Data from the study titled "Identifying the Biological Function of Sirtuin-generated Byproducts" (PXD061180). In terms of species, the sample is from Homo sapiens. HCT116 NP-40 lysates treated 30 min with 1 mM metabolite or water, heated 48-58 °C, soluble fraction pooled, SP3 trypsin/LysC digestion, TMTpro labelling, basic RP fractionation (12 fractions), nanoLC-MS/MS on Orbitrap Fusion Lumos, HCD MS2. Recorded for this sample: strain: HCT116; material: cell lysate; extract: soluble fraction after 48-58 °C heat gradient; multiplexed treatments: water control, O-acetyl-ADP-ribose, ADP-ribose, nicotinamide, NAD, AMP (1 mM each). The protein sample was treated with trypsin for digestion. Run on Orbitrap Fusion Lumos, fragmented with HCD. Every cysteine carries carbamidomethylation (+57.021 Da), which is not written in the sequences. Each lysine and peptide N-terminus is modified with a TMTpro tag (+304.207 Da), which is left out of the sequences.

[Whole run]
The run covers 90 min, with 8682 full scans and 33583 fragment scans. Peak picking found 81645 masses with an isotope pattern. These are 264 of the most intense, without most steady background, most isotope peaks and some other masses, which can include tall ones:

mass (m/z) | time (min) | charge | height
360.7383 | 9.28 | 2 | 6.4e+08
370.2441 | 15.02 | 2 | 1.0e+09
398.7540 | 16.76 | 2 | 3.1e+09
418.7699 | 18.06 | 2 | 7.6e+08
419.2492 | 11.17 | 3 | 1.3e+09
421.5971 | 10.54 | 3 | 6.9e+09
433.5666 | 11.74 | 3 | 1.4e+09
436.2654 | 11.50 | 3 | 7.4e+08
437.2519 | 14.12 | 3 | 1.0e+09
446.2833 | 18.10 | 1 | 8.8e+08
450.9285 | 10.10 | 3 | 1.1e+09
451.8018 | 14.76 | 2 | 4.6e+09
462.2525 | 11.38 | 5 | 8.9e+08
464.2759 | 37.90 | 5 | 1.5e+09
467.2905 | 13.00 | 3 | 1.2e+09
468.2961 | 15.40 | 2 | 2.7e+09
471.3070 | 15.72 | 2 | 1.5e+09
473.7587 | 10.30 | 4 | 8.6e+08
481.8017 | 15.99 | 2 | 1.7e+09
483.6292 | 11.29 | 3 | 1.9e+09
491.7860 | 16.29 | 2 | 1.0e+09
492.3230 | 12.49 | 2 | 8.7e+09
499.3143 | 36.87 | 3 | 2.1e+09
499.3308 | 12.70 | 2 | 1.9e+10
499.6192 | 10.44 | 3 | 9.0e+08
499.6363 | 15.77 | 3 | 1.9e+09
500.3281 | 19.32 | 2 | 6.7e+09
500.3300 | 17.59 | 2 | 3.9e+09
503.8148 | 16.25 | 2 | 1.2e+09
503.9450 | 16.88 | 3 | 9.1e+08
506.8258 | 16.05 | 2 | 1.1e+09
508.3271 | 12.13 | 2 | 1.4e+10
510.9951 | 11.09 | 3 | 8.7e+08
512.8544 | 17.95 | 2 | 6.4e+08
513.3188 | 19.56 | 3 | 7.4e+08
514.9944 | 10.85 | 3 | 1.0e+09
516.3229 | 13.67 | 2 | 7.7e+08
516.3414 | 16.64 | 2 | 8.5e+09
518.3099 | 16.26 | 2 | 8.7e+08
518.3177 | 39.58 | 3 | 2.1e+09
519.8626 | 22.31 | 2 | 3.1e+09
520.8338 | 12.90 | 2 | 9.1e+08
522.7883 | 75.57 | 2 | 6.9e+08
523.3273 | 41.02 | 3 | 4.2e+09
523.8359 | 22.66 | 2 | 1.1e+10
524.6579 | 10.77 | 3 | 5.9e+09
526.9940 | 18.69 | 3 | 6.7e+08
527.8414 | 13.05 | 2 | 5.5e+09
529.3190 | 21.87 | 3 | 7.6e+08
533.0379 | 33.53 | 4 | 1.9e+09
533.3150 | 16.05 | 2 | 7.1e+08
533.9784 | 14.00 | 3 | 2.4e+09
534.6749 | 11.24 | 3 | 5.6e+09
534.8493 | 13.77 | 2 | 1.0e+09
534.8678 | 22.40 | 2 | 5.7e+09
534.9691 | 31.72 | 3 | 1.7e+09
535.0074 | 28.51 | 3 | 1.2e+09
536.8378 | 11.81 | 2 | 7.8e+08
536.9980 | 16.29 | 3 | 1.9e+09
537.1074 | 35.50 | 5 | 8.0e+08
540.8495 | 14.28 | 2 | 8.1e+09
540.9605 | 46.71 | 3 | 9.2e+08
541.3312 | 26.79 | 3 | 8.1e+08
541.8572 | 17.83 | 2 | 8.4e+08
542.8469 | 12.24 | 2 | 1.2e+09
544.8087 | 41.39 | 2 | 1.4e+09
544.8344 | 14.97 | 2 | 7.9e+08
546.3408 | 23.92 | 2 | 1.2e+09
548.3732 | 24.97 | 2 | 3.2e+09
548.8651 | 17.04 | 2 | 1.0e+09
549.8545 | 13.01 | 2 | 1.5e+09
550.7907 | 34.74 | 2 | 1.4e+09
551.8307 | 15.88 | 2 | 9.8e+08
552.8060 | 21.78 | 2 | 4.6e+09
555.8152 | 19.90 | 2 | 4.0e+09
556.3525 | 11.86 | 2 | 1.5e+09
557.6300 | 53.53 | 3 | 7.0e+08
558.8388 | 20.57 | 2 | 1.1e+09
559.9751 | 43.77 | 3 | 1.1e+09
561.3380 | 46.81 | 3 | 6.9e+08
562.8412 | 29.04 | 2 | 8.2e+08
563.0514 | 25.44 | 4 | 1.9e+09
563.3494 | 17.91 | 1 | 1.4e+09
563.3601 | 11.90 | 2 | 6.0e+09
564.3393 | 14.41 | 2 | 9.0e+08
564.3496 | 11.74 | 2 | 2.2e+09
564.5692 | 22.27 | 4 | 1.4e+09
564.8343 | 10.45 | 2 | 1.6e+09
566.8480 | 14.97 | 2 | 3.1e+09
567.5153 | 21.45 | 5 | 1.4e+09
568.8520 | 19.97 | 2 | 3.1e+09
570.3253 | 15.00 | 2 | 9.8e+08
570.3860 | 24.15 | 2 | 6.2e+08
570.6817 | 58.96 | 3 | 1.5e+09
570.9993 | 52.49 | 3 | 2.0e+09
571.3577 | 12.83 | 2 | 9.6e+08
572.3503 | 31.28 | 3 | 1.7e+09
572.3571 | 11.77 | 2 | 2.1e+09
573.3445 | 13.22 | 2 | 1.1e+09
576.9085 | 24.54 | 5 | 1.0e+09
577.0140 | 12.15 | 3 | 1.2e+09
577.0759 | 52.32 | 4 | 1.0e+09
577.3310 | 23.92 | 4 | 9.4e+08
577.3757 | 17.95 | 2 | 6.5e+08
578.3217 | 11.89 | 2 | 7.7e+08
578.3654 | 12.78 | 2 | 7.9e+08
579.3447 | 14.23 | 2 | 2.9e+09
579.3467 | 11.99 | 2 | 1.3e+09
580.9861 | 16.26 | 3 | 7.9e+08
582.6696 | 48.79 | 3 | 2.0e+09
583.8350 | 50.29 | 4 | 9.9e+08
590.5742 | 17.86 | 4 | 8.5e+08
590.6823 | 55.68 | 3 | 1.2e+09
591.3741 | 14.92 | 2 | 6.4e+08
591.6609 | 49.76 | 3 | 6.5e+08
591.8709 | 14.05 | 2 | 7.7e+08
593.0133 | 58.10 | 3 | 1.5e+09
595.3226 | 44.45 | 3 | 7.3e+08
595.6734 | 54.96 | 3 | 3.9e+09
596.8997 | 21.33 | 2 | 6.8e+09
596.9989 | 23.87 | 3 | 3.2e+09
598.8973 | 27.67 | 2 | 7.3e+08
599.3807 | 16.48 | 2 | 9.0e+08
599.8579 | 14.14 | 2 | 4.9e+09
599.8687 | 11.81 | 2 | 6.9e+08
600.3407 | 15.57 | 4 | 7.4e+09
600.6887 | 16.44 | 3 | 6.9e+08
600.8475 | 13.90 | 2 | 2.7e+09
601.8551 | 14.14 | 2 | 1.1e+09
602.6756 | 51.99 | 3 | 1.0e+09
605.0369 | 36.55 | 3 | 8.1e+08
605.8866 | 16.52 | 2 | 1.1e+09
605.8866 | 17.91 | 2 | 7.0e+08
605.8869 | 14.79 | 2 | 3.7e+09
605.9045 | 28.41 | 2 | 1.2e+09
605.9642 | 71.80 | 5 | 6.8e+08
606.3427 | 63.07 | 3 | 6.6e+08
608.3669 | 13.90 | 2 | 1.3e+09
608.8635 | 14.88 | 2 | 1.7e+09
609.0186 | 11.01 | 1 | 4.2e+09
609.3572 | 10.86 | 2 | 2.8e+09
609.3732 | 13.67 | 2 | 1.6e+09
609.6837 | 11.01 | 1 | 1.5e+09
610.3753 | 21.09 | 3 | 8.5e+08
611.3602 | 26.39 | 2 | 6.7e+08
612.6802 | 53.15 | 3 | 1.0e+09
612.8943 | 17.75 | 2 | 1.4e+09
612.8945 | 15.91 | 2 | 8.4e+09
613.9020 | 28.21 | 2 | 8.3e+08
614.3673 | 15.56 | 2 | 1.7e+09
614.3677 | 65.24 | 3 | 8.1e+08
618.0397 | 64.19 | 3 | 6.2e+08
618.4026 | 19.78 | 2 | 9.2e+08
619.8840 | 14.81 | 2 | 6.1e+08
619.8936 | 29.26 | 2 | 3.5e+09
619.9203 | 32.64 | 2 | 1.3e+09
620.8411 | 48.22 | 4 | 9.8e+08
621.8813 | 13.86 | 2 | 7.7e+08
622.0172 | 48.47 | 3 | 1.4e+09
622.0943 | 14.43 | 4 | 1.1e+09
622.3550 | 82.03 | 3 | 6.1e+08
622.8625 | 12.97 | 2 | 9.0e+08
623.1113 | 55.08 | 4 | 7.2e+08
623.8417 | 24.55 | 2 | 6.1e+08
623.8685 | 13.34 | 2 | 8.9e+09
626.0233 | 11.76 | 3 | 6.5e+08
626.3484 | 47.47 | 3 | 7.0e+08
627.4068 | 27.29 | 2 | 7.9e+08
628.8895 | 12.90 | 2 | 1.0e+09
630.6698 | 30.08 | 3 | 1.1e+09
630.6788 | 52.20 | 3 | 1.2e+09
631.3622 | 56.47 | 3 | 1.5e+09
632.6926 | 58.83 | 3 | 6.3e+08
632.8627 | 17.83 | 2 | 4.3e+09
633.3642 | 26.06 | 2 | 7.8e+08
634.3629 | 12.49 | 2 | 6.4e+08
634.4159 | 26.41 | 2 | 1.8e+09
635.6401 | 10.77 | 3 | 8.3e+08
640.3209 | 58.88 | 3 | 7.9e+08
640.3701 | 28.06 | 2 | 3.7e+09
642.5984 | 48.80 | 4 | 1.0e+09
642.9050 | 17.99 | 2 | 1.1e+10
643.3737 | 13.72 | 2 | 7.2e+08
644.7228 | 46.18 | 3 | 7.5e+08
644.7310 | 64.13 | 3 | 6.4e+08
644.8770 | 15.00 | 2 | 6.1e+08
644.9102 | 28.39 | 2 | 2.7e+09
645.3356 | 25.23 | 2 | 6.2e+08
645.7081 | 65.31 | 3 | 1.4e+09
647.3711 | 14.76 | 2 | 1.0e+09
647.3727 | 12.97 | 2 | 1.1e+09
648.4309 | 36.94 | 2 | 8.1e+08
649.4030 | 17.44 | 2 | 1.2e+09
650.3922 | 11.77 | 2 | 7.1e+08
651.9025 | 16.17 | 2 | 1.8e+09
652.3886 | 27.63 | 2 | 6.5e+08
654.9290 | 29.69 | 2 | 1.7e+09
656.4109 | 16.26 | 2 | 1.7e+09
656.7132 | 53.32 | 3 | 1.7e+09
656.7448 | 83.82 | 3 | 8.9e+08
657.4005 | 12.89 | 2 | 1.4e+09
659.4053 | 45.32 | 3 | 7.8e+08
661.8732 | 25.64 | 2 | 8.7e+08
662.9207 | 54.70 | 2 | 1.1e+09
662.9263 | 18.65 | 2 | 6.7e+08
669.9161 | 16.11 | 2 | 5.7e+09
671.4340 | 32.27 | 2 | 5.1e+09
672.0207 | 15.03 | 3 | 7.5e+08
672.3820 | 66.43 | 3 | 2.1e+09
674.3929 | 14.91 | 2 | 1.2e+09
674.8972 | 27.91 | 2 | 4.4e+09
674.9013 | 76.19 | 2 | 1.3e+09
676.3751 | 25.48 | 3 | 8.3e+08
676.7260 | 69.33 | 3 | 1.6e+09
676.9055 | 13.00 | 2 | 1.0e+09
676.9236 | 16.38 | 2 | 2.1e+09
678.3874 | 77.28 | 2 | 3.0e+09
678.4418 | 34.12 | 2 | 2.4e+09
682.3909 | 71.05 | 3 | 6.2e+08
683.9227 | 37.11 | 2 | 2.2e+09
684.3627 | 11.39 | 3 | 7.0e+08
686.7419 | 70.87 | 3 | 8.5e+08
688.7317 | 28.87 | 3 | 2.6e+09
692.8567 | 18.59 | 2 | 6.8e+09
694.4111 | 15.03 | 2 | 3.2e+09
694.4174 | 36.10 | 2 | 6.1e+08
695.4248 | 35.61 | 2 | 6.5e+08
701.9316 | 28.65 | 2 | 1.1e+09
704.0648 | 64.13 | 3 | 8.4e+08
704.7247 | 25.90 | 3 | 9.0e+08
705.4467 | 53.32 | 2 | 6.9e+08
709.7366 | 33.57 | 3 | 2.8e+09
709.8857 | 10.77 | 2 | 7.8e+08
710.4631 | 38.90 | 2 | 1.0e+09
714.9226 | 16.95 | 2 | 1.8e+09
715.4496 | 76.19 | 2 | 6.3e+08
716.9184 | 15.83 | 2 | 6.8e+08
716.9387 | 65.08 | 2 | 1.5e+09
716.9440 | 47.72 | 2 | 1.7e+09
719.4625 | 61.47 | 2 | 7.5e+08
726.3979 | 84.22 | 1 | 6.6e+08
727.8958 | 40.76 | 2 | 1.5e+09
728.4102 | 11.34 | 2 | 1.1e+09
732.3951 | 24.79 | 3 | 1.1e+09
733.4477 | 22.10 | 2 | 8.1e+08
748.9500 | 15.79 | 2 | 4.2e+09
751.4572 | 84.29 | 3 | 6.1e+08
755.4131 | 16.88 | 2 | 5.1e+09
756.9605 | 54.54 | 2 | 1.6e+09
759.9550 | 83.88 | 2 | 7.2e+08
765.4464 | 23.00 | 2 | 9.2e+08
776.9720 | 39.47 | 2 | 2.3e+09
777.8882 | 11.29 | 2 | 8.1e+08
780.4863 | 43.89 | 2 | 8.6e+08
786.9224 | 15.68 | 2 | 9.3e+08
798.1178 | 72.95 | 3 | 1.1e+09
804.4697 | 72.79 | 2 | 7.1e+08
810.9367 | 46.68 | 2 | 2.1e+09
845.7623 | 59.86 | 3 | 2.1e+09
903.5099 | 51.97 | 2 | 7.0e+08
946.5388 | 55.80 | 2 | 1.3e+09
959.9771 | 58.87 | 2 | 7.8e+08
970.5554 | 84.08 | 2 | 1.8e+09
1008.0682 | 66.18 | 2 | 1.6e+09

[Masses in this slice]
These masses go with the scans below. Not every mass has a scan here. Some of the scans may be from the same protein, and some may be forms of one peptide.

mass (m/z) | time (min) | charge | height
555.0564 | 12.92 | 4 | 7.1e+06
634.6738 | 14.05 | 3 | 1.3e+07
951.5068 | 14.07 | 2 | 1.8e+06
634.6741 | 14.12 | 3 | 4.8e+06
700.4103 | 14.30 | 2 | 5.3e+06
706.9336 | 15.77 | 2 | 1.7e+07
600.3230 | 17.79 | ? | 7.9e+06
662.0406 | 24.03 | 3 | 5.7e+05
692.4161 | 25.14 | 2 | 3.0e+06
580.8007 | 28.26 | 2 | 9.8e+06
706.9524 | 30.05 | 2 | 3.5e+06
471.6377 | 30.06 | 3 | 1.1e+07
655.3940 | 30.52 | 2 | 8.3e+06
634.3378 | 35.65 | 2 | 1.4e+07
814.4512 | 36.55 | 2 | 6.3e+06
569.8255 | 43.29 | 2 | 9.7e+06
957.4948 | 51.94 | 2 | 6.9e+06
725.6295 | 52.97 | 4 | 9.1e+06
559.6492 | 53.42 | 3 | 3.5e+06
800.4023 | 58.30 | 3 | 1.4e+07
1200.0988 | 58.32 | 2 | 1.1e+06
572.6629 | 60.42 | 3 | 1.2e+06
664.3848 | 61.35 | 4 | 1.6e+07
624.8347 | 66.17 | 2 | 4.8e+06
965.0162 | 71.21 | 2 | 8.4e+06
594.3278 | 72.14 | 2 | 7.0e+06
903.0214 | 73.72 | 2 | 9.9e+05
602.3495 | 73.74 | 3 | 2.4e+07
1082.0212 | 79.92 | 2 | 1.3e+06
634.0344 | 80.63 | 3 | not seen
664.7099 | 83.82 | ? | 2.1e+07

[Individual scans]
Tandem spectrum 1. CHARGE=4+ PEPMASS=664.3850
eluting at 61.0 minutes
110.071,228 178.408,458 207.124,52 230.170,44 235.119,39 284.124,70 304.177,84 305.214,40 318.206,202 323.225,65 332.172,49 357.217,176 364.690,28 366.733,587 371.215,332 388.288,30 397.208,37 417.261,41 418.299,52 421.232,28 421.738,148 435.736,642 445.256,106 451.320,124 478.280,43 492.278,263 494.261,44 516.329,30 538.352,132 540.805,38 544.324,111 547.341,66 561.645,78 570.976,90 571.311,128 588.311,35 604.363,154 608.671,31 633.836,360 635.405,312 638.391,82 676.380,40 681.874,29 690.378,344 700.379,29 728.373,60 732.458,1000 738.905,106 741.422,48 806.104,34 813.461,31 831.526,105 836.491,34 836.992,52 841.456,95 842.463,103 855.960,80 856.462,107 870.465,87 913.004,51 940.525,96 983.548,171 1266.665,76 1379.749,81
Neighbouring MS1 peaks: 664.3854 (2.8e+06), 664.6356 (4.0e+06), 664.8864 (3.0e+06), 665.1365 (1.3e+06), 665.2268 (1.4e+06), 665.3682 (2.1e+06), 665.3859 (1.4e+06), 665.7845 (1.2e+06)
Explained peaks: 451.320 (y1 +K), 538.352 (y2 +S), 635.405 (y3 +P), 318.206 (y3²⁺), 732.458 (y4 +P), 366.733 (y4²⁺), 831.526 (y5 +V), 638.391 (y9²⁺), 836.491 (y13²⁺), 418.299 (b1 +L), 547.341 (b2 +E), 604.363 (b3 +G), 741.422 (b4 +H), 371.215 (b4²⁺), 870.465 (b5 +E), 435.736 (b5²⁺), 983.548 (b6 +L), 492.278 (b6²⁺), 540.805 (b7²⁺ +P), 1266.665 (b9 +AD), 633.836 (b9²⁺), 1379.749 (b10 +L), 690.378 (b10²⁺), 738.905 (b11²⁺ +P), 855.960 (b13²⁺ +PH), 570.976 (b13³⁺), 608.671 (b14³⁺ +L), 207.124 (internal PH-CO), 235.119 (internal PH), 284.124 (internal PAD), 332.172 (internal PPH), 397.208 (internal LPAD), 445.256 (internal LPPH), 494.261 (internal PADLP), 544.324 (internal PPHLV), 110.071 (immonium H), 305.214 (intact tag), 571.311 (b13³⁺ 13C), 836.992 (y13²⁺ 13C), 856.462 (b13²⁺ 13C)
Ranked matches:
1) LEGHELPADLPPHLVPPSK	99%
Protein: EH domain-containing protein 1 (EHD1, Q9H4M9)

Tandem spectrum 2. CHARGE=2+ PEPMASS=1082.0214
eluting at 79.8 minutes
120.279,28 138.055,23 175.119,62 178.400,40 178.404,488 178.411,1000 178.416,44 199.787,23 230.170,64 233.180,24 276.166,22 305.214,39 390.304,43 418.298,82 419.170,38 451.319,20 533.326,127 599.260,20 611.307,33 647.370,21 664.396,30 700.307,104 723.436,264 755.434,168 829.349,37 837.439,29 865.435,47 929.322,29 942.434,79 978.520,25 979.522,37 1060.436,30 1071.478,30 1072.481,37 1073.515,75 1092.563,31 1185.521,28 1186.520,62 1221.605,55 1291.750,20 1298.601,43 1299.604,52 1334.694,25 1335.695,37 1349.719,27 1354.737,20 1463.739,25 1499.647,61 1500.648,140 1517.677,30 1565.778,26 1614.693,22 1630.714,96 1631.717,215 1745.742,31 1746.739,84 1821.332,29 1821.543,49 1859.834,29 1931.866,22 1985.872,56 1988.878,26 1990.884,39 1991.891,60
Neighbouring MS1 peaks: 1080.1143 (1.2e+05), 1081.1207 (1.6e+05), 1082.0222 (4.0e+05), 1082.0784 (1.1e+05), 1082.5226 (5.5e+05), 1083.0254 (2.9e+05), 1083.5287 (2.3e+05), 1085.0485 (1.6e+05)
Explained peaks: 175.119 (y1 +R), 276.166 (y2 +T), 599.260 (y4 +YC), 700.307 (y5 +T), 829.349 (y6 +E), 942.434 (y7 +L), 1071.478 (y8 +E), 1185.521 (y9 +N), 1298.601 (y10 +L), 1630.714 (y12 +NW[Dioxidation]), 1745.742 (y13 +D), 418.298 (b1 +L), 533.326 (b2 +D), 647.370 (b3 +N), 865.435 (b4 +W[Dioxidation]), 978.520 (b5 +L), 1092.563 (b6 +N), 1221.605 (b7 +E), 1334.694 (b8 +L), 1463.739 (b9 +E), 419.170 (y3-NH3), 1499.647 (y11-NH3), 390.304 (a1), 837.439 (a4), 1073.515 (p-NH3²⁺), 305.214 (intact tag), 1072.481 (y8 13C), 1299.604 (y10 13C), 1335.695 (b8 13C)
Ranked matches:
1) LDNW[Dioxidation]LNELETYCTR	90%
Protein: Ras-related protein Rab-18 (RAB18, Q9NP72)

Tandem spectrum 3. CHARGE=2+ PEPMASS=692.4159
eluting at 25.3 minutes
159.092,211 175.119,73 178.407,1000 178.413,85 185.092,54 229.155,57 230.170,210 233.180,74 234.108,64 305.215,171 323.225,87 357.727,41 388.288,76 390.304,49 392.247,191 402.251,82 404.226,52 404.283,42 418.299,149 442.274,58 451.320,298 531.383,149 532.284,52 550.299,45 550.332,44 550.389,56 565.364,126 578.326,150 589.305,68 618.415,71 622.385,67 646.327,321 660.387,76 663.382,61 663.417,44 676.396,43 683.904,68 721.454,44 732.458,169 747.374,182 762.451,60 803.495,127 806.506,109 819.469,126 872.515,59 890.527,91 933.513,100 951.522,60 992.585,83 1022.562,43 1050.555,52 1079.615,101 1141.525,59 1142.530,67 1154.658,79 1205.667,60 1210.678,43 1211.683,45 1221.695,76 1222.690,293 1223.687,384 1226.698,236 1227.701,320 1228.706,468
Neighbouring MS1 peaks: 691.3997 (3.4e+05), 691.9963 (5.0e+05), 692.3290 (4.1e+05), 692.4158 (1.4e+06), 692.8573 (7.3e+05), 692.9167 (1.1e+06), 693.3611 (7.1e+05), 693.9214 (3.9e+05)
Explained peaks: 451.320 (y1 +K), 565.364 (y2 +N), 622.385 (y3 +G), 721.454 (y4 +V), 550.299 (b2 +NM), 663.382 (b3 +L), 762.451 (b4 +V), 819.469 (b5 +G), 933.513 (b6 +N), 532.284 (b2-H2O), 683.904 (p-NH3²⁺), 305.215 (intact tag)
Ranked matches:
1) NMLVGNK	75%
2) another sequence or form	25%
Protein: Ras-related protein Rab-18 (RAB18, Q9NP72), if the peptide is right

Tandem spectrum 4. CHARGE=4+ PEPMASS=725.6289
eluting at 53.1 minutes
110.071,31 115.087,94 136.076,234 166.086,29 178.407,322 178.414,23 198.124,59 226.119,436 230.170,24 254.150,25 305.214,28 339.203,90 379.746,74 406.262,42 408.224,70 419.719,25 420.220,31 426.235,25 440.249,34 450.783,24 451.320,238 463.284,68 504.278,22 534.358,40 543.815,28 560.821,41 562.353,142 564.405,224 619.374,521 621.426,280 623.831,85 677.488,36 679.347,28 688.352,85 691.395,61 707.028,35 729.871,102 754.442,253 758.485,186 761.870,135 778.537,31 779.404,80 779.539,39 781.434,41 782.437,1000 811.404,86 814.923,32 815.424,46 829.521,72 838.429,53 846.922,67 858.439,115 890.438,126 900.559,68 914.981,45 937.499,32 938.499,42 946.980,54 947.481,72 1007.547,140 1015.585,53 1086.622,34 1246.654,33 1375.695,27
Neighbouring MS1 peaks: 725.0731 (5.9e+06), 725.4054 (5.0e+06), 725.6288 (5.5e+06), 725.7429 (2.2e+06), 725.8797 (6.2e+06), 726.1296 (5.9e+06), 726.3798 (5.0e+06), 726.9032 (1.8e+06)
Explained peaks: 451.320 (y1 +K), 564.405 (y2 +L), 621.426 (y3 +G), 758.485 (y4 +H), 379.746 (y4²⁺), 829.521 (y5 +A), 900.559 (y6 +A), 450.783 (y6²⁺), 1015.585 (y7 +D), 339.203 (y7³⁺), 1086.622 (y8 +A), 543.815 (y8²⁺), 1246.654 (y9 +C), 623.831 (y9²⁺), 1375.695 (y10 +E), 688.352 (y10²⁺), 761.870 (y11²⁺ +M[Oxidation]), 811.404 (y12²⁺ +V), 846.922 (y13²⁺ +A), 890.438 (y14²⁺ +S), 946.980 (y15²⁺ +L), 406.262 (b1 +T), 463.284 (b2 +G), 562.353 (b3 +V), 619.374 (b4 +G), 782.437 (b5 +Y), 1007.547 (b7 +PQ), 679.347 (y10-H2O²⁺), 729.871 (y11-CH4SO²⁺), 779.404 (y12-CH4SO²⁺), 814.923 (y13-CH4SO²⁺), 858.439 (y14-CH4SO²⁺), 914.981 (y15-CH4SO²⁺), 534.358 (a3), 754.442 (a5), 198.124 (internal PQ-CO), 226.119 (internal PQ), 426.235 (internal PQLS), 110.071 (immonium H), 136.076 (immonium Y), 305.214 (intact tag), 815.424 (y13-CH4SO²⁺ 13C), 947.481 (y15²⁺ 13C)
Ranked matches:
1) TGVGYPQLSAVM[Oxidation]ECADAAHGLK	99%
Protein: GMP reductase 2 (GMPR2, Q9P2T1)
Apparently also in the isolation window: DASLM[Oxidation]VTNDGATILK [z=3] - 677.488 (y3), 691.395 (b4), 778.537 (y4), 838.429 (b5), 937.499 (b6)

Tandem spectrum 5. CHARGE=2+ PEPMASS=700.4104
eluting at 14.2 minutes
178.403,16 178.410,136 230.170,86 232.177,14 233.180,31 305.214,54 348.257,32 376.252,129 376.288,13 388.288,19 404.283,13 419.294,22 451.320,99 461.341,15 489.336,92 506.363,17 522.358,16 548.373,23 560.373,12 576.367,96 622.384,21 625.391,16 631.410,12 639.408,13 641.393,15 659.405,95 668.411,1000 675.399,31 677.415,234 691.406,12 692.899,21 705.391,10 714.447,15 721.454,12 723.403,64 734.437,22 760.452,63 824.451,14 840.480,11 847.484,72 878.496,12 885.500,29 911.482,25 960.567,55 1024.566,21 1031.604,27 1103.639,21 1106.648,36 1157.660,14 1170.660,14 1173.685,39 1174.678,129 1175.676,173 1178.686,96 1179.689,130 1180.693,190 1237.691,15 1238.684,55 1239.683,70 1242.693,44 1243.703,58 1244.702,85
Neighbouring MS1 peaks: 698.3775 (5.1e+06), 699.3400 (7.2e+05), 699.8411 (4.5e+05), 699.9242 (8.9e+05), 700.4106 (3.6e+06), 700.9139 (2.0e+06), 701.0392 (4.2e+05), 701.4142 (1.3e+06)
Explained peaks: 451.320 (y1 +K), 677.415 (y3 +PE), 824.451 (y4 +M[Oxidation]), 911.482 (y5 +S), 1024.566 (y6 +L), 376.252 (b1 +A), 489.336 (b2 +L), 576.367 (b3 +S), 723.403 (b4 +M[Oxidation]), 659.405 (y3-H2O), 760.452 (y4-CH4SO), 847.484 (y5-CH4SO), 960.567 (y6-CH4SO), 705.391 (b4-H2O), 885.500 (b6-CH4SO), 348.257 (a1), 461.341 (a2), 548.373 (a3), 668.411 (p-CH4SO²⁺), 691.406 (p-H2O²⁺), 305.214 (intact tag)
Ranked matches:
1) ALSM[Oxidation]PEK	99%
Protein: F-box only protein 7 (FBXO7, Q9Y3I1)

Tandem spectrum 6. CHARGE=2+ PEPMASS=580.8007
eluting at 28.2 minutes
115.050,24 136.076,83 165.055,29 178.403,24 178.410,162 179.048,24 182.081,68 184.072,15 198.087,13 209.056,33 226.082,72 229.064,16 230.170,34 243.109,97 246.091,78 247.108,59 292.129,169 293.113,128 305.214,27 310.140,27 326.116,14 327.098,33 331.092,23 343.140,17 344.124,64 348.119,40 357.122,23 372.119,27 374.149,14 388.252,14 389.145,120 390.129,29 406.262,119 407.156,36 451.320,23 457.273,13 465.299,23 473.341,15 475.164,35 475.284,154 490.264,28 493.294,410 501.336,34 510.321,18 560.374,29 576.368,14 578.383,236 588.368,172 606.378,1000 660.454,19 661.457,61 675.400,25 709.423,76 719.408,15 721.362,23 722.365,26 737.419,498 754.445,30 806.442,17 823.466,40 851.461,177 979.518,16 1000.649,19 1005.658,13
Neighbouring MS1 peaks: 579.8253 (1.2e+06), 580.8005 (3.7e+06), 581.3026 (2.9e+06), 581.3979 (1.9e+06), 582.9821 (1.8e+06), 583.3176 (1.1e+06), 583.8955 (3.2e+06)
Explained peaks: 182.081 (y1 +Y), 310.140 (y2 +Q), 406.262 (b1 +T), 493.294 (b2 +S), 606.378 (b3 +L), 737.419 (b4 +M), 851.461 (b5 +N), 979.518 (b6 +Q), 292.129 (y2-H2O), 293.113 (y2-NH3), 407.156 (y3-NH3), 475.284 (b2-H2O), 588.368 (b3-H2O), 719.408 (b4-H2O), 465.299 (a2), 578.383 (a3), 709.423 (a4), 823.466 (a5), 243.109 (internal NQ), 246.091 (internal MN), 374.149 (internal MNQ), 136.076 (immonium Y), 305.214 (intact tag)
Ranked matches:
1) TSLMNQY	99%
Protein: Ras-related protein Rab-7a (RAB7A, P51149)

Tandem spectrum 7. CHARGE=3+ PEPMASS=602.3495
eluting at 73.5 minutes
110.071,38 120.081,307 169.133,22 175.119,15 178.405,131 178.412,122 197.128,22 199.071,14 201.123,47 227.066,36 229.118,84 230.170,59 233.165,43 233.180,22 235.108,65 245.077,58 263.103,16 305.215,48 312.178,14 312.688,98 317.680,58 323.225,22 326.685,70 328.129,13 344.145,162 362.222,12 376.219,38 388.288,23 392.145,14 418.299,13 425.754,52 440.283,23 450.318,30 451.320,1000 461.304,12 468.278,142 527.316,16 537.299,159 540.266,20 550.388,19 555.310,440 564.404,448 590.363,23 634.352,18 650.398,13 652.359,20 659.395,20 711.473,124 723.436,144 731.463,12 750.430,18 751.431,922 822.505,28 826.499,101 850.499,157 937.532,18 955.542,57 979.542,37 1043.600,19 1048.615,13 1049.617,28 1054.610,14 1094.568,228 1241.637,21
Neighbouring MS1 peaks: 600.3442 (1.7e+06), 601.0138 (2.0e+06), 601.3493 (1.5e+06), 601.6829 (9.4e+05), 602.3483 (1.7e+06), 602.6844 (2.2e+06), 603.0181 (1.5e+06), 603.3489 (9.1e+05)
Explained peaks: 451.320 (y1 +K), 564.404 (y2 +I), 711.473 (y3 +F), 826.499 (y4 +D), 955.542 (y5 +E), 1054.610 (y6 +V), 468.278 (b1 +Y), 555.310 (b2 +S), 652.359 (b3 +P), 751.431 (b4 +V), 850.499 (b5 +V), 979.542 (b6 +E), 1094.568 (b7 +D), 1241.637 (b8 +F), 937.532 (y5-H2O), 537.299 (b2-H2O), 634.352 (b3-H2O), 440.283 (a1), 527.316 (a2), 723.436 (a4), 822.505 (a5), 169.133 (internal PV-CO), 197.128 (internal PV), 201.123 (internal VE-CO), 227.066 (internal ED-H2O), 229.118 (internal VE), 235.108 (internal DF-CO), 245.077 (internal ED), 263.103 (internal DF), 344.145 (internal VED), 392.145 (internal EDF), 540.266 (internal PVVED), 120.081 (immonium F), 305.215 (intact tag)
Ranked matches:
1) YSPVVEDFIK	99%
Protein: Protein SAAL1 (SAAL1, Q96ER3)

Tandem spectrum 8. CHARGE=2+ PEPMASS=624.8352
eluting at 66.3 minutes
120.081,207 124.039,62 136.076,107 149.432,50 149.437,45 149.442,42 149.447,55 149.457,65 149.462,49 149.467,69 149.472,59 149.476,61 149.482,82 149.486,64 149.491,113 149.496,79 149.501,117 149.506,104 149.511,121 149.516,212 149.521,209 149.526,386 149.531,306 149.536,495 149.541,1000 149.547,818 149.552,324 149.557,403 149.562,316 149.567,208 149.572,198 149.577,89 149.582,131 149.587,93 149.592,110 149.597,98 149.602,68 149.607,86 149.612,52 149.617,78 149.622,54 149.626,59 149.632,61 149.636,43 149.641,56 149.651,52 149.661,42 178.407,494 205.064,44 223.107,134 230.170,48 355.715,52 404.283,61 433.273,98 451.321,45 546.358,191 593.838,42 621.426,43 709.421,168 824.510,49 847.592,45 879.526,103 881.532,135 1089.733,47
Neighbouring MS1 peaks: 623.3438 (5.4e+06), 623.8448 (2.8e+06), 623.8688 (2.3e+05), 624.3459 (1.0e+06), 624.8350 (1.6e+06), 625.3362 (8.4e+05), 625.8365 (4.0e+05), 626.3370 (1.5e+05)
Explained peaks: 223.107 (y2 +FG), 433.273 (b1 +Q), 546.358 (b2 +L), 709.421 (b3 +Y), 879.526 (b5 +LG), 120.081 (immonium F), 136.076 (immonium Y)
Ranked matches:
1) QLYLGM[Oxidation]FG	90%
Protein: Tetratricopeptide repeat protein 9C (TTC9C, Q8N5M4)

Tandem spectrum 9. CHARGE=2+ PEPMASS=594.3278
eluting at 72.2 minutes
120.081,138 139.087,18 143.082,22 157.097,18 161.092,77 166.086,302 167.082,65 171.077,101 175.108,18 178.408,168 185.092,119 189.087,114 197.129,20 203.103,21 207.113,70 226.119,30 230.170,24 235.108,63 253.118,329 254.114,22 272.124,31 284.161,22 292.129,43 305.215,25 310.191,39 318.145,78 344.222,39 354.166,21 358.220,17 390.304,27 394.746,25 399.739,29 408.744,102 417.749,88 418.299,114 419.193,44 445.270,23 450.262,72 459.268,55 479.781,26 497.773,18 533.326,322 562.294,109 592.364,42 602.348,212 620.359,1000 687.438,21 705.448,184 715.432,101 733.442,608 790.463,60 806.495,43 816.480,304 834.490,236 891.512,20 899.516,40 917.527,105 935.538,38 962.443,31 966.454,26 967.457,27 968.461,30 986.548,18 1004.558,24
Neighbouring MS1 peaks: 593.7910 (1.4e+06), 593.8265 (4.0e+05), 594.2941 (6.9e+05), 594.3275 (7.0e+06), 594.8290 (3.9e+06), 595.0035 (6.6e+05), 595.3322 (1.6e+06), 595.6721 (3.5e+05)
Explained peaks: 166.086 (y1 +F), 253.118 (y2 +S), 354.166 (y3 +T), 418.299 (b1 +L), 533.326 (b2 +D), 620.359 (b3 +S), 733.442 (b4 +L), 834.490 (b5 +T), 935.538 (b6 +T), 235.108 (y2-H2O), 602.348 (b3-H2O), 715.432 (b4-H2O), 816.480 (b5-H2O), 917.527 (b6-H2O), 1004.558 (b7-H2O), 390.304 (a1), 592.364 (a3), 705.448 (a4), 806.495 (a5), 161.092 (internal TS-CO), 171.077 (internal TS-H2O), 175.108 (internal TT-CO), 185.092 (internal TT-H2O), 189.087 (internal TS), 203.103 (internal TT), 120.081 (immonium F), 305.215 (intact tag)
Ranked matches:
1) LDSLTTSF	99%
Protein: Trifunctional enzyme subunit alpha, mitochondrial (HADHA, P40939)

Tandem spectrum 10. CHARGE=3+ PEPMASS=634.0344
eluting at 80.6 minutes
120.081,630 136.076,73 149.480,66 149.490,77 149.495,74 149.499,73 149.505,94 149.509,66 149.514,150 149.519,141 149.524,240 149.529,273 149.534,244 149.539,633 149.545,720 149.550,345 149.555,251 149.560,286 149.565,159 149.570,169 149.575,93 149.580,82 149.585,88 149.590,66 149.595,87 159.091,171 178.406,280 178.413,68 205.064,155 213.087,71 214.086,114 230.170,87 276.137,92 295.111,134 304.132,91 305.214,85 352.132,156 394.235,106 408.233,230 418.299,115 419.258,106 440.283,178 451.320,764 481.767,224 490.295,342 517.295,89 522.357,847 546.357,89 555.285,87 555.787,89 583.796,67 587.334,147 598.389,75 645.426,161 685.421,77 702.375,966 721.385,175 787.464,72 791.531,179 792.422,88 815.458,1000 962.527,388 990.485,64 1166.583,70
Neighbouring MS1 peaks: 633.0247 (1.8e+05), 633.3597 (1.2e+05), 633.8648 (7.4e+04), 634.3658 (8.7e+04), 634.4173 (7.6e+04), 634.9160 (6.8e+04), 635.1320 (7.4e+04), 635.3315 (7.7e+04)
Explained peaks: 451.320 (y1 +K), 522.357 (y2 +A), 791.531 (y5 +GVL), 419.258 (b1 +N), 490.295 (b2 +A), 702.375 (b4 +PD), 815.458 (b5 +I), 962.527 (b6 +F), 1166.583 (b8 +M[Oxidation]G), 787.464 (a5), 304.132 (internal M[Oxidation]GV), 352.132 (internal FM[Oxidation]G), 120.081 (immonium F), 305.214 (intact tag)
Ranked matches:
1) NAPDIFM[Oxidation]GVLAK	99%
Protein: Protein SAAL1 (SAAL1, Q96ER3)

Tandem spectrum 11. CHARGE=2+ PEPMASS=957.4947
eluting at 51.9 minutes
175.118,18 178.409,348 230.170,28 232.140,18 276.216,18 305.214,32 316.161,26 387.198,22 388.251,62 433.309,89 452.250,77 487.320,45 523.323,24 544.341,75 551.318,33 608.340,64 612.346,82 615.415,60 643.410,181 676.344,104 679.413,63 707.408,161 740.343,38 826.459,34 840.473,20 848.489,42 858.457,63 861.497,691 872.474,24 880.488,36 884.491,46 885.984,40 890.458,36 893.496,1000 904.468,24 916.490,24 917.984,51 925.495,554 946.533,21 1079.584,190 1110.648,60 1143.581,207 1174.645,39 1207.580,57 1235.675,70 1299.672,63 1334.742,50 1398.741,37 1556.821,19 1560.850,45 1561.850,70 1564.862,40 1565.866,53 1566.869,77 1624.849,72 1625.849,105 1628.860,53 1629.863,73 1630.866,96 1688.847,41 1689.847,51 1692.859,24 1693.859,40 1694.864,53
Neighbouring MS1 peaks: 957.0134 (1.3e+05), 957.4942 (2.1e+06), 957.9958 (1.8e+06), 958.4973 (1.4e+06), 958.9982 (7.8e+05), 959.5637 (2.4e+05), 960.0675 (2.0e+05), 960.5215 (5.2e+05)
Explained peaks: 175.118 (y1 +R), 232.140 (y2 +G), 740.343 (y6), 1207.580 (y11), 452.250 (b1 +M[Oxidation]), 551.318 (b2 +V), 608.340 (b3 +G), 707.408 (b4 +V), 946.533 (b7 +PAA), 1174.645 (b9 +LD), 316.161 (y3-NH3), 487.320 (b2-CH4SO), 544.341 (b3-CH4SO), 643.410 (b4-CH4SO), 1110.648 (b9-CH4SO), 523.323 (a2), 679.413 (a4), 925.495 (p-CH4SO²⁺), 305.214 (intact tag)
Ranked matches:
1) M[Oxidation]VGVPAALDM[Dioxidation]MLTGR	20%
2) M[Oxidation]VGVPAALDMM[Dioxidation]LTGR	20%
3) another sequence or form	60%
Too few site-determining ions to place the modification firmly.
Protein: Trifunctional enzyme subunit alpha, mitochondrial (HADHA, P40939), if the peptide is right

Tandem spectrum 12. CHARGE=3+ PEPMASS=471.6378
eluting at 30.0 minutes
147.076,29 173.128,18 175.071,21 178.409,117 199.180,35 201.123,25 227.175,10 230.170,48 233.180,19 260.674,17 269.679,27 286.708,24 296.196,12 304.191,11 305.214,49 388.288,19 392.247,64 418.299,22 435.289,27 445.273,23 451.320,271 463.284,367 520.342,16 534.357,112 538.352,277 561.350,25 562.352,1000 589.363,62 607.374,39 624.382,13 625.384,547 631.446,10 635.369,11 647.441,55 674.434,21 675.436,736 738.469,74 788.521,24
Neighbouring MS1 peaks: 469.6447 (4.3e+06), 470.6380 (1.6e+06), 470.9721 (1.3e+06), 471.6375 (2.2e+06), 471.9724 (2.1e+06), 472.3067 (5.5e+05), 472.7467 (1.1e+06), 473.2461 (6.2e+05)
Explained peaks: 451.320 (y1 +K), 538.352 (y2 +S), 269.679 (y2²⁺), 625.384 (y3 +S), 738.469 (y4 +I), 392.247 (b1 +S), 463.284 (b2 +A), 562.352 (b3 +V), 675.436 (b4 +L), 788.521 (b5 +I), 520.342 (y2-H2O), 260.674 (y2-H2O²⁺), 607.374 (y3-H2O), 304.191 (y3-H2O²⁺), 445.273 (b2-H2O), 435.289 (a2), 534.357 (a3), 647.441 (a4), 147.076 (internal SS-CO), 173.128 (internal IS-CO), 175.071 (internal SS), 199.180 (internal LI-CO), 201.123 (internal IS), 227.175 (internal LI), 305.214 (intact tag)
Ranked matches:
1) SAVLISSK	99%
Protein: Trifunctional enzyme subunit alpha, mitochondrial (HADHA, P40939)

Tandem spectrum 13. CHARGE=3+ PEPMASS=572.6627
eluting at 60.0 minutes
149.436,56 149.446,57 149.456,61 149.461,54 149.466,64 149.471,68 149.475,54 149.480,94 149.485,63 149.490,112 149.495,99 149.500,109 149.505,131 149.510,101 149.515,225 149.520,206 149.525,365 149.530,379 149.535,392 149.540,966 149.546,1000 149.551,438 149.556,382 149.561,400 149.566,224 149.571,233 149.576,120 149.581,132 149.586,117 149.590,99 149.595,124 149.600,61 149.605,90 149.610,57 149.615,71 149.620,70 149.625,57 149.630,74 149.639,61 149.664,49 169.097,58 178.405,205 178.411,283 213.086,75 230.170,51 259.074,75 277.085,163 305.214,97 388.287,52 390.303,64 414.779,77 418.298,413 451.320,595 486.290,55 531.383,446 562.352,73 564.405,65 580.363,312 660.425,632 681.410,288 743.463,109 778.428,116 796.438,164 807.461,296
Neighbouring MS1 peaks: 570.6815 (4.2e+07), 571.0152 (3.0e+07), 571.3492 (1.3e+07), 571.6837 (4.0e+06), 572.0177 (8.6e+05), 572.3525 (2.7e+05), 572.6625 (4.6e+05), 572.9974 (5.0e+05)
Explained peaks: 451.320 (y1 +K), 580.363 (y2 +E), 681.410 (y3 +T), 796.438 (y4 +D), 418.298 (b1 +L), 531.383 (b2 +L), 660.425 (b3 +E), 807.461 (b4 +M[Oxidation]), 562.352 (y2-H2O), 778.428 (y4-H2O), 743.463 (b4-CH4SO), 390.303 (a1), 305.214 (intact tag)
Ranked matches:
1) LLEM[Oxidation]LDTEK	99%
Protein: Coiled-coil domain-containing protein 91 (CCDC91, Q7Z6B0)

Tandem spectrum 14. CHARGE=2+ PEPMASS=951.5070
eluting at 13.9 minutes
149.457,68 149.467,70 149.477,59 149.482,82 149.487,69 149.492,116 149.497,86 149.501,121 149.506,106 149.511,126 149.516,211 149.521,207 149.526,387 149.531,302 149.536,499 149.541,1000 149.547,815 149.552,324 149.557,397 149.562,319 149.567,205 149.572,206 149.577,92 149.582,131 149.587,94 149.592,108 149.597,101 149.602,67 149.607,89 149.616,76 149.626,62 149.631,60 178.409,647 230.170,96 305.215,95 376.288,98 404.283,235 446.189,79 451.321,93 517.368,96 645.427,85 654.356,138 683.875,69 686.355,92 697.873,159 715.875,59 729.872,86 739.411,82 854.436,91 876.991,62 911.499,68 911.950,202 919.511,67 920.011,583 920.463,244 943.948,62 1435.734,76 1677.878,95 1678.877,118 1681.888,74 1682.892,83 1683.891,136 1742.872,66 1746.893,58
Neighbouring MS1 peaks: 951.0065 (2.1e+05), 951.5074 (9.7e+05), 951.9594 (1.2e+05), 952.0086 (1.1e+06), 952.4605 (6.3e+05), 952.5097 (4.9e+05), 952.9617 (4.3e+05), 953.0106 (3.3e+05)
Explained peaks: 451.321 (y1 +K), 739.411 (y3 +CQ), 404.283 (b1 +V), 517.368 (b2 +L), 645.427 (b3 +Q), 376.288 (a1), 919.511 (p-CH4SO²⁺), 305.215 (intact tag)
Ranked matches:
1) VLQNM[Oxidation]EQCQK	90%
Protein: Protein SAAL1 (SAAL1, Q96ER3)

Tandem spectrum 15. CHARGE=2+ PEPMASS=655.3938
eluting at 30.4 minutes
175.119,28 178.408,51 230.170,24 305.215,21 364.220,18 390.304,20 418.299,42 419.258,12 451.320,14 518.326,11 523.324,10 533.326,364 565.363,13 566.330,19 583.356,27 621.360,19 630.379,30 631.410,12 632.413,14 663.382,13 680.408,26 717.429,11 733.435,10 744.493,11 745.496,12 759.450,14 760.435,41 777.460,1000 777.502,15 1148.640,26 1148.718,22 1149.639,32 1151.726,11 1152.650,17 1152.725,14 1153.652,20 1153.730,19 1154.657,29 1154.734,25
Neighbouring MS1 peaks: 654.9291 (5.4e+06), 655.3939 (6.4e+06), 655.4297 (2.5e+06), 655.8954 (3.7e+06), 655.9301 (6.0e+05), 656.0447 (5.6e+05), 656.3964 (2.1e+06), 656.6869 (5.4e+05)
Explained peaks: 175.119 (y1 +R), 583.356 (y5), 680.408 (y6 +P), 777.460 (y7 +P), 418.299 (b1 +L), 533.326 (b2 +D), 630.379 (b3 +P), 566.330 (y5-NH3), 663.382 (y6-NH3), 759.450 (y7-H2O), 760.435 (y7-NH3), 390.304 (a1), 305.215 (intact tag)
Ranked matches:
1) LDPPPPITR	99%
Protein: Uncharacterized protein C1orf226 (C1orf226, A1L170)

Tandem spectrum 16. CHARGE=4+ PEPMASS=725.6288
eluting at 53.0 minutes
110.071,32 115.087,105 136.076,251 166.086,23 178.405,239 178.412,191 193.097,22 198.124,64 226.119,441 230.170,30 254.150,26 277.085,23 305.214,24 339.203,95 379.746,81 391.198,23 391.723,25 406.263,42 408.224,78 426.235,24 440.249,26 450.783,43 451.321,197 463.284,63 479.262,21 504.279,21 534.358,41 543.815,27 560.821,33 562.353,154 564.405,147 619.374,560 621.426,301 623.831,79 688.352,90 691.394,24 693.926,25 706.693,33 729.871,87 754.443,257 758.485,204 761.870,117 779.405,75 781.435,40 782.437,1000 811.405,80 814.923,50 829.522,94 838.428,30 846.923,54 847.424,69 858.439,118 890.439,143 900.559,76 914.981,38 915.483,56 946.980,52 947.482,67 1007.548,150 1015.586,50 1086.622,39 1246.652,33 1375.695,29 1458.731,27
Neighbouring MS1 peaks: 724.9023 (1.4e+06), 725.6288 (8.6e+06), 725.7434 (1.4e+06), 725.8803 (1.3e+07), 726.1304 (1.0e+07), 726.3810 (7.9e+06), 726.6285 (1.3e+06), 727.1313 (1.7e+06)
The same precursor as scan 4 and at about the same time. The peaks in common include scan 4's y9²⁺, y10, y10²⁺, y11²⁺, y12²⁺, y13²⁺, y14²⁺ and y15²⁺.
Explained peaks: 451.321 (y1 +K), 564.405 (y2 +L), 621.426 (y3 +G), 758.485 (y4 +H), 379.746 (y4²⁺), 829.522 (y5 +A), 900.559 (y6 +A), 450.783 (y6²⁺), 1015.586 (y7 +D), 339.203 (y7³⁺), 1086.622 (y8 +A), 543.815 (y8²⁺), 1246.652 (y9 +C), 623.831 (y9²⁺), 1375.695 (y10 +E), 688.352 (y10²⁺), 761.870 (y11²⁺ +M[Oxidation]), 811.405 (y12²⁺ +V), 846.923 (y13²⁺ +A), 890.439 (y14²⁺ +S), 946.980 (y15²⁺ +L), 706.693 (y17³⁺ +PQ), 406.263 (b1 +T), 463.284 (b2 +G), 562.353 (b3 +V), 619.374 (b4 +G), 782.437 (b5 +Y), 1007.548 (b7 +PQ), 1458.731 (y11-CH4SO), 729.871 (y11-CH4SO²⁺), 779.405 (y12-CH4SO²⁺), 814.923 (y13-CH4SO²⁺), 858.439 (y14-CH4SO²⁺), 914.981 (y15-CH4SO²⁺), 534.358 (a3), 754.443 (a5), 198.124 (internal PQ-CO), 226.119 (internal PQ), 277.085 (internal M[Oxidation]E), 426.235 (internal PQLS), 110.071 (immonium H), 136.076 (immonium Y), 305.214 (intact tag), 847.424 (y13²⁺ 13C), 915.483 (y15-CH4SO²⁺ 13C), 947.482 (y15²⁺ 13C)
Ranked matches:
1) TGVGYPQLSAVM[Oxidation]ECADAAHGLK	99%
Protein: GMP reductase 2 (GMPR2, Q9P2T1)

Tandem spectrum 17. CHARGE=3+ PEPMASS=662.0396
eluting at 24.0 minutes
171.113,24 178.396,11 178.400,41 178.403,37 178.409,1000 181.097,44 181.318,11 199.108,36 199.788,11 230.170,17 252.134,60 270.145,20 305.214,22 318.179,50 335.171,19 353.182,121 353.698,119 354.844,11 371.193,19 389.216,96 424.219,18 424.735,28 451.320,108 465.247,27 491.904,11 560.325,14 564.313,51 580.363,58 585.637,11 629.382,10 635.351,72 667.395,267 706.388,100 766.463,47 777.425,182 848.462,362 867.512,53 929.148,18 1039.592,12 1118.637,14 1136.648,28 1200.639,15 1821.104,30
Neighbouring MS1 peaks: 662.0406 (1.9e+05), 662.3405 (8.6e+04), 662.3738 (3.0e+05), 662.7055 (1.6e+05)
Explained peaks: 451.320 (y1 +K), 580.363 (y2 +E), 667.395 (y3 +S), 766.463 (y4 +V), 867.512 (y5 +T), 1039.592 (y7 +TA), 1136.648 (y8 +P), 465.247 (b1 +C), 564.313 (b2 +V), 635.351 (b3 +A), 706.388 (b4 +A), 777.425 (b5 +A), 848.462 (b6 +A), 1118.637 (y8-H2O), 1200.639 (b10-H2O), 171.113 (internal VA), 181.097 (internal PT-H2O), 199.108 (internal PT), 252.134 (internal APT-H2O), 270.145 (internal APT), 371.193 (internal PTAT), 305.214 (intact tag)
Ranked matches:
1) CVAAAAPTATVSEK	99%
Protein: Lysine-specific demethylase RSBN1L (RSBN1L, Q6PCB5)

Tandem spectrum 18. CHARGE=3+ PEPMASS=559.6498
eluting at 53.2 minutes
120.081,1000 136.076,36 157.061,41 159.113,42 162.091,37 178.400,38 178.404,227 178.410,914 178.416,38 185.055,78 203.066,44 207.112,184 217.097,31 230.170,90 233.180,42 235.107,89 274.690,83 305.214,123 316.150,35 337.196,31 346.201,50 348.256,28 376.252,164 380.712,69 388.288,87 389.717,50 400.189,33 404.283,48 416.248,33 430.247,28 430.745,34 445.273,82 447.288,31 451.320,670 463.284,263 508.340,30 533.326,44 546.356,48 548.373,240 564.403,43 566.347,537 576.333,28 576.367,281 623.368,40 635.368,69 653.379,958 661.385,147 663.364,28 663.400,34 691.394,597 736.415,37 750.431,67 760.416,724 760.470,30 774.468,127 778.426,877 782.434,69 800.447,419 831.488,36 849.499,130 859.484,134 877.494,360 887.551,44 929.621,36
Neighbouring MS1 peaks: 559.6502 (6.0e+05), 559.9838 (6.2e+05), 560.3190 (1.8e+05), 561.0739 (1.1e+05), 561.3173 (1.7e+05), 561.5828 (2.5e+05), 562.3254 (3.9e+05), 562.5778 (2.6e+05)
Explained peaks: 451.320 (y1 +K), 566.347 (y2 +D), 653.379 (y3 +S), 800.447 (y4 +F), 376.252 (b1 +A), 463.284 (b2 +S), 576.367 (b3 +L), 691.394 (b4 +D), 778.426 (b5 +S), 877.494 (b6 +V), 635.368 (y3-H2O), 782.434 (y4-H2O), 445.273 (b2-H2O), 760.416 (b5-H2O), 859.484 (b6-H2O), 348.256 (a1), 548.373 (a3), 663.400 (a4), 750.431 (a5), 849.499 (a6), 185.055 (internal DS-H2O), 203.066 (internal DS), 207.112 (internal FS-CO), 217.097 (internal FS-H2O), 235.107 (internal FS), 316.150 (internal SLD), 120.081 (immonium F), 305.214 (intact tag)
Ranked matches:
1) ASLDSVFSDK	99%
Protein: Lysine-specific demethylase RSBN1L (RSBN1L, Q6PCB5)

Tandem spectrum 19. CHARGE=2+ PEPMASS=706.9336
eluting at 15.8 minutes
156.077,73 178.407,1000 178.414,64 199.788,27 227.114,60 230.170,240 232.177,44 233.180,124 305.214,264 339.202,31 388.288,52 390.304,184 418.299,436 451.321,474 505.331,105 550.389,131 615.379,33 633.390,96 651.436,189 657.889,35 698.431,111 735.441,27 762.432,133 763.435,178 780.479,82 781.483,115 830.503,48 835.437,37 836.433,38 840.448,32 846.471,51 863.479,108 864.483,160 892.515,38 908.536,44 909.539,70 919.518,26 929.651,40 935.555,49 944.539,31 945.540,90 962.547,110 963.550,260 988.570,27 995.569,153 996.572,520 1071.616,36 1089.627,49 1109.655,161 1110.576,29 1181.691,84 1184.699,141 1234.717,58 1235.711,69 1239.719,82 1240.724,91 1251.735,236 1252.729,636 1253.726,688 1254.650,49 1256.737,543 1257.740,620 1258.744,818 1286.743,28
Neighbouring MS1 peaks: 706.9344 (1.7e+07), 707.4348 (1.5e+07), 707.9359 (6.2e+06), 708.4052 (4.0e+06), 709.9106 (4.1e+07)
Explained peaks: 451.321 (y1 +K), 550.389 (y2 +V), 651.436 (y3 +T), 780.479 (y4 +E), 908.536 (y5 +Q), 995.569 (y6 +S), 418.299 (b1 +I), 505.331 (b2 +S), 633.390 (b3 +Q), 762.432 (b4 +E), 863.479 (b5 +T), 962.547 (b6 +V), 615.379 (b3-H2O), 944.539 (b6-H2O), 390.304 (a1), 305.214 (intact tag)
Ranked matches:
1) ISQETVK	99%
Protein: Coiled-coil domain-containing protein 91 (CCDC91, Q7Z6B0)

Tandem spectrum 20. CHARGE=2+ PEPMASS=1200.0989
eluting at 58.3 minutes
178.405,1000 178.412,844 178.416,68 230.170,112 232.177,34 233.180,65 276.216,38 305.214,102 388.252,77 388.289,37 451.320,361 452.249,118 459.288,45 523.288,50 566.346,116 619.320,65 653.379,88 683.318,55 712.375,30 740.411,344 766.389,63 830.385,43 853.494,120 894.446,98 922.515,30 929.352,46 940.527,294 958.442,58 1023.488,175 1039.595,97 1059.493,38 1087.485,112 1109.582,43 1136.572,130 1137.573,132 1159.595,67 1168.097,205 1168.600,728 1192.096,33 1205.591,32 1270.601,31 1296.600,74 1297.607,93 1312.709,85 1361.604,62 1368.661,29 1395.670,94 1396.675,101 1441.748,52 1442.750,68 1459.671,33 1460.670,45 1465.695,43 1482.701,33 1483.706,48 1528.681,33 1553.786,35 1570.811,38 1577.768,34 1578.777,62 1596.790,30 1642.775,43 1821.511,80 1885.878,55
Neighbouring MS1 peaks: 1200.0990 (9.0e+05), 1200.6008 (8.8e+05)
Explained peaks: 451.320 (y1 +K), 566.346 (y2 +D), 653.379 (y3 +S), 740.411 (y4 +S), 853.494 (y5 +I), 940.527 (y6 +S), 1039.595 (y7 +V), 1312.709 (y9 +IC), 1441.748 (y10 +E), 452.249 (b1 +M[Oxidation]), 523.288 (b2 +A), 683.318 (b3 +C), 830.385 (b4 +F), 958.442 (b5 +Q), 1087.485 (b6 +E), 1459.671 (b9 +ICV), 922.515 (y6-H2O), 712.375 (y10-H2O²⁺), 459.288 (b2-CH4SO), 619.320 (b3-CH4SO), 766.389 (b4-CH4SO), 894.446 (b5-CH4SO), 1023.488 (b6-CH4SO), 1136.572 (b7-CH4SO), 1296.600 (b8-CH4SO), 1395.670 (b9-CH4SO), 1482.701 (b10-CH4SO), 1528.681 (b10-H2O), 1059.493 (a6), 1168.097 (p-CH4SO²⁺), 305.214 (intact tag), 1137.573 (b7-CH4SO 13C), 1297.607 (b8-CH4SO 13C), 1396.675 (b9-CH4SO 13C), 1442.750 (y10 13C), 1460.670 (b9 13C), 1483.706 (b10-CH4SO 13C)
Ranked matches:
1) M[Oxidation]ACFQEICVSISSDK	99%
Protein: Protein SAAL1 (SAAL1, Q96ER3)

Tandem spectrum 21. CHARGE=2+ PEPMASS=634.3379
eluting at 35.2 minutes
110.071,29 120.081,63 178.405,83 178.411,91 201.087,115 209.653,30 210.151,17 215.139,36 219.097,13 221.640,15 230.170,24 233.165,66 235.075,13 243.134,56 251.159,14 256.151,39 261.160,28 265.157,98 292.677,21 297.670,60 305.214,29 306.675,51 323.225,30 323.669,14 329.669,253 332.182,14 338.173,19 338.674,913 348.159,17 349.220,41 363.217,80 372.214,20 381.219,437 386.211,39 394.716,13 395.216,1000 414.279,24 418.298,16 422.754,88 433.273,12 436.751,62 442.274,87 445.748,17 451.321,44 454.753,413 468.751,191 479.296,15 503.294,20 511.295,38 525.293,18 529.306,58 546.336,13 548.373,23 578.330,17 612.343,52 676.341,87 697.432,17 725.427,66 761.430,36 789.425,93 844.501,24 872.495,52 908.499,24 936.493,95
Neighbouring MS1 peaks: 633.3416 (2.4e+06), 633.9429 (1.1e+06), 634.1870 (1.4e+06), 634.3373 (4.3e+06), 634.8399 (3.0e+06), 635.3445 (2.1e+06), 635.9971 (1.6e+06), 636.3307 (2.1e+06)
Explained peaks: 219.097 (y2 +EA), 332.182 (y3 +I), 442.274 (b1 +H), 529.306 (b2 +S), 676.341 (b3 +M[Oxidation]), 789.425 (b4 +L), 395.216 (b4²⁺), 936.493 (b5 +F), 468.751 (b5²⁺), 525.293 (b6²⁺ +I), 201.087 (y2-H2O), 511.295 (b2-H2O), 612.343 (b3-CH4SO), 725.427 (b4-CH4SO), 386.211 (b4-H2O²⁺), 872.495 (b5-CH4SO), 414.279 (a1), 761.430 (a4), 908.499 (a5), 348.159 (internal SM[Oxidation]L), 110.071 (immonium H), 120.081 (immonium F), 305.214 (intact tag)
Ranked matches:
1) HSM[Oxidation]LFIEA	99%
Protein: Ras-related protein Rab-18 (RAB18, Q9NP72)

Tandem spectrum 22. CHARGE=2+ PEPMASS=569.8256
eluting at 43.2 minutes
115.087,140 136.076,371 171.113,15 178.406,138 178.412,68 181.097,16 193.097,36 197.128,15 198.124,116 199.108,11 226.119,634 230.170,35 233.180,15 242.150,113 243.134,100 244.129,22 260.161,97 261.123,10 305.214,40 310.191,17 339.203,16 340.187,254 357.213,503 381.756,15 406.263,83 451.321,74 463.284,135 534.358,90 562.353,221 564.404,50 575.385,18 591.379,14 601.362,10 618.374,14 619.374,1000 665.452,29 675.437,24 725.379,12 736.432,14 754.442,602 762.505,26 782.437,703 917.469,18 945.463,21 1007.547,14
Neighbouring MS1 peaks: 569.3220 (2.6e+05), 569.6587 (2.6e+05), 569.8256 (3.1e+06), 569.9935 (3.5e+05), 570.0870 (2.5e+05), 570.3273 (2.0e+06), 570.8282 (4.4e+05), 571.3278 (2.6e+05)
Relative to scan 16, the neutral mass is about 1760.85 Da lighter. The peaks in common include scan 16's b1, b2, b3, b4, b5 and b7.
Explained peaks: 260.161 (y2 +QL), 357.213 (y3 +P), 406.263 (b1 +T), 463.284 (b2 +G), 562.353 (b3 +V), 619.374 (b4 +G), 782.437 (b5 +Y), 1007.547 (b7 +PQ), 242.150 (y2-H2O), 243.134 (y2-NH3), 339.203 (y3-H2O), 340.187 (y3-NH3), 601.362 (b4-H2O), 534.358 (a3), 591.379 (a4), 754.442 (a5), 198.124 (internal PQ-CO), 226.119 (internal PQ), 261.123 (internal YP), 136.076 (immonium Y), 305.214 (intact tag)
Ranked matches:
1) TGVGYPQL	99%
Protein: GMP reductase 2 (GMPR2, Q9P2T1) (or a close relative)

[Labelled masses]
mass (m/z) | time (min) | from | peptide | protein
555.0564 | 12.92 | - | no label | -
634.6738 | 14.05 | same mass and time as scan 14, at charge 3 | VLQNM[Oxidation]EQCQK | SAAL1
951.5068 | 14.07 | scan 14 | VLQNM[Oxidation]EQCQK | SAAL1
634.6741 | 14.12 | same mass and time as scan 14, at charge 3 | VLQNM[Oxidation]EQCQK | SAAL1
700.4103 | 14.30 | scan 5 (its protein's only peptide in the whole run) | ALSM[Oxidation]PEK | FBXO7 (rests on one peptide)
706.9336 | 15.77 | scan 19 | ISQETVK | CCDC91
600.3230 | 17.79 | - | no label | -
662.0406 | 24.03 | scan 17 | CVAAAAPTATVSEK | RSBN1L
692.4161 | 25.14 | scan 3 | NMLVGNK (uncertain) | RAB18, if the peptide is right
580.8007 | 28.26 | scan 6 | TSLMNQY | RAB7A
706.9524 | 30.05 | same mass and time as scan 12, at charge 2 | SAVLISSK | HADHA
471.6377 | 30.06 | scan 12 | SAVLISSK | HADHA
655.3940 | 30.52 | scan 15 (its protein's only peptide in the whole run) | LDPPPPITR | C1orf226 (rests on one peptide)
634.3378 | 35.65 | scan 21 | HSM[Oxidation]LFIEA | RAB18
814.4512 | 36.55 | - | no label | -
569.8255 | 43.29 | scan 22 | TGVGYPQL | GMPR2 (or a close relative)
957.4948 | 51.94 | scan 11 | M[Oxidation]VGVPAALDM[Dioxidation]MLTGR (only a guess) | HADHA, if the peptide is right
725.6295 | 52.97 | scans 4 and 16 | TGVGYPQLSAVM[Oxidation]ECADAAHGLK | GMPR2
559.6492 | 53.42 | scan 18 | ASLDSVFSDK | RSBN1L
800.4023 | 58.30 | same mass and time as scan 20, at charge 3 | M[Oxidation]ACFQEICVSISSDK | SAAL1
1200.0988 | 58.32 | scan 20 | M[Oxidation]ACFQEICVSISSDK | SAAL1
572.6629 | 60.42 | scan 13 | LLEM[Oxidation]LDTEK | CCDC91
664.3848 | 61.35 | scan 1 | LEGHELPADLPPHLVPPSK | EHD1
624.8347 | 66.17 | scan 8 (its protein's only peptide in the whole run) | QLYLGM[Oxidation]FG | TTC9C (rests on one peptide)
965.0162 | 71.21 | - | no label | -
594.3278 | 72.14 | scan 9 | LDSLTTSF | HADHA
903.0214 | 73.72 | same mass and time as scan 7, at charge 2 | YSPVVEDFIK | SAAL1
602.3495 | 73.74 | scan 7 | YSPVVEDFIK | SAAL1
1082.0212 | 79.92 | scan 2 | LDNW[Dioxidation]LNELETYCTR | RAB18
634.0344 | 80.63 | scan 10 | NAPDIFM[Oxidation]GVLAK | SAAL1
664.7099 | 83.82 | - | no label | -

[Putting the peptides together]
- Scans 2 and 21: 2 peptides of Ras-related protein Rab-18 (RAB18, Q9NP72). These scans cover residues 99-112 and 143-150 of its 206 residues. Scan 3 may belong here too.
- Scans 4, 16 and 22: 2 peptides of GMP reductase 2 (GMPR2, Q9P2T1). These scans cover residues 192-213 of its 348 residues. 1 of the peptides could also come from a close relative.
- Scans 7, 10, 14 and 20: 4 peptides of Protein SAAL1 (SAAL1, Q96ER3). These scans cover residues 93-104, 121-135, 359-368 and 441-450 of its 474 residues.
- Scans 9 and 12: 2 peptides of Trifunctional enzyme subunit alpha, mitochondrial (HADHA, P40939). These scans cover residues 87-94 and 571-578 of its 763 residues. Scan 11 may belong here too.
- Scans 13 and 19: 2 peptides of Coiled-coil domain-containing protein 91 (CCDC91, Q7Z6B0). These scans cover residues 258-266 and 365-371 of its 441 residues.
- Scans 17 and 18: 2 peptides of Lysine-specific demethylase RSBN1L (RSBN1L, Q6PCB5). These scans cover residues 10-23 and 733-742 of its 846 residues.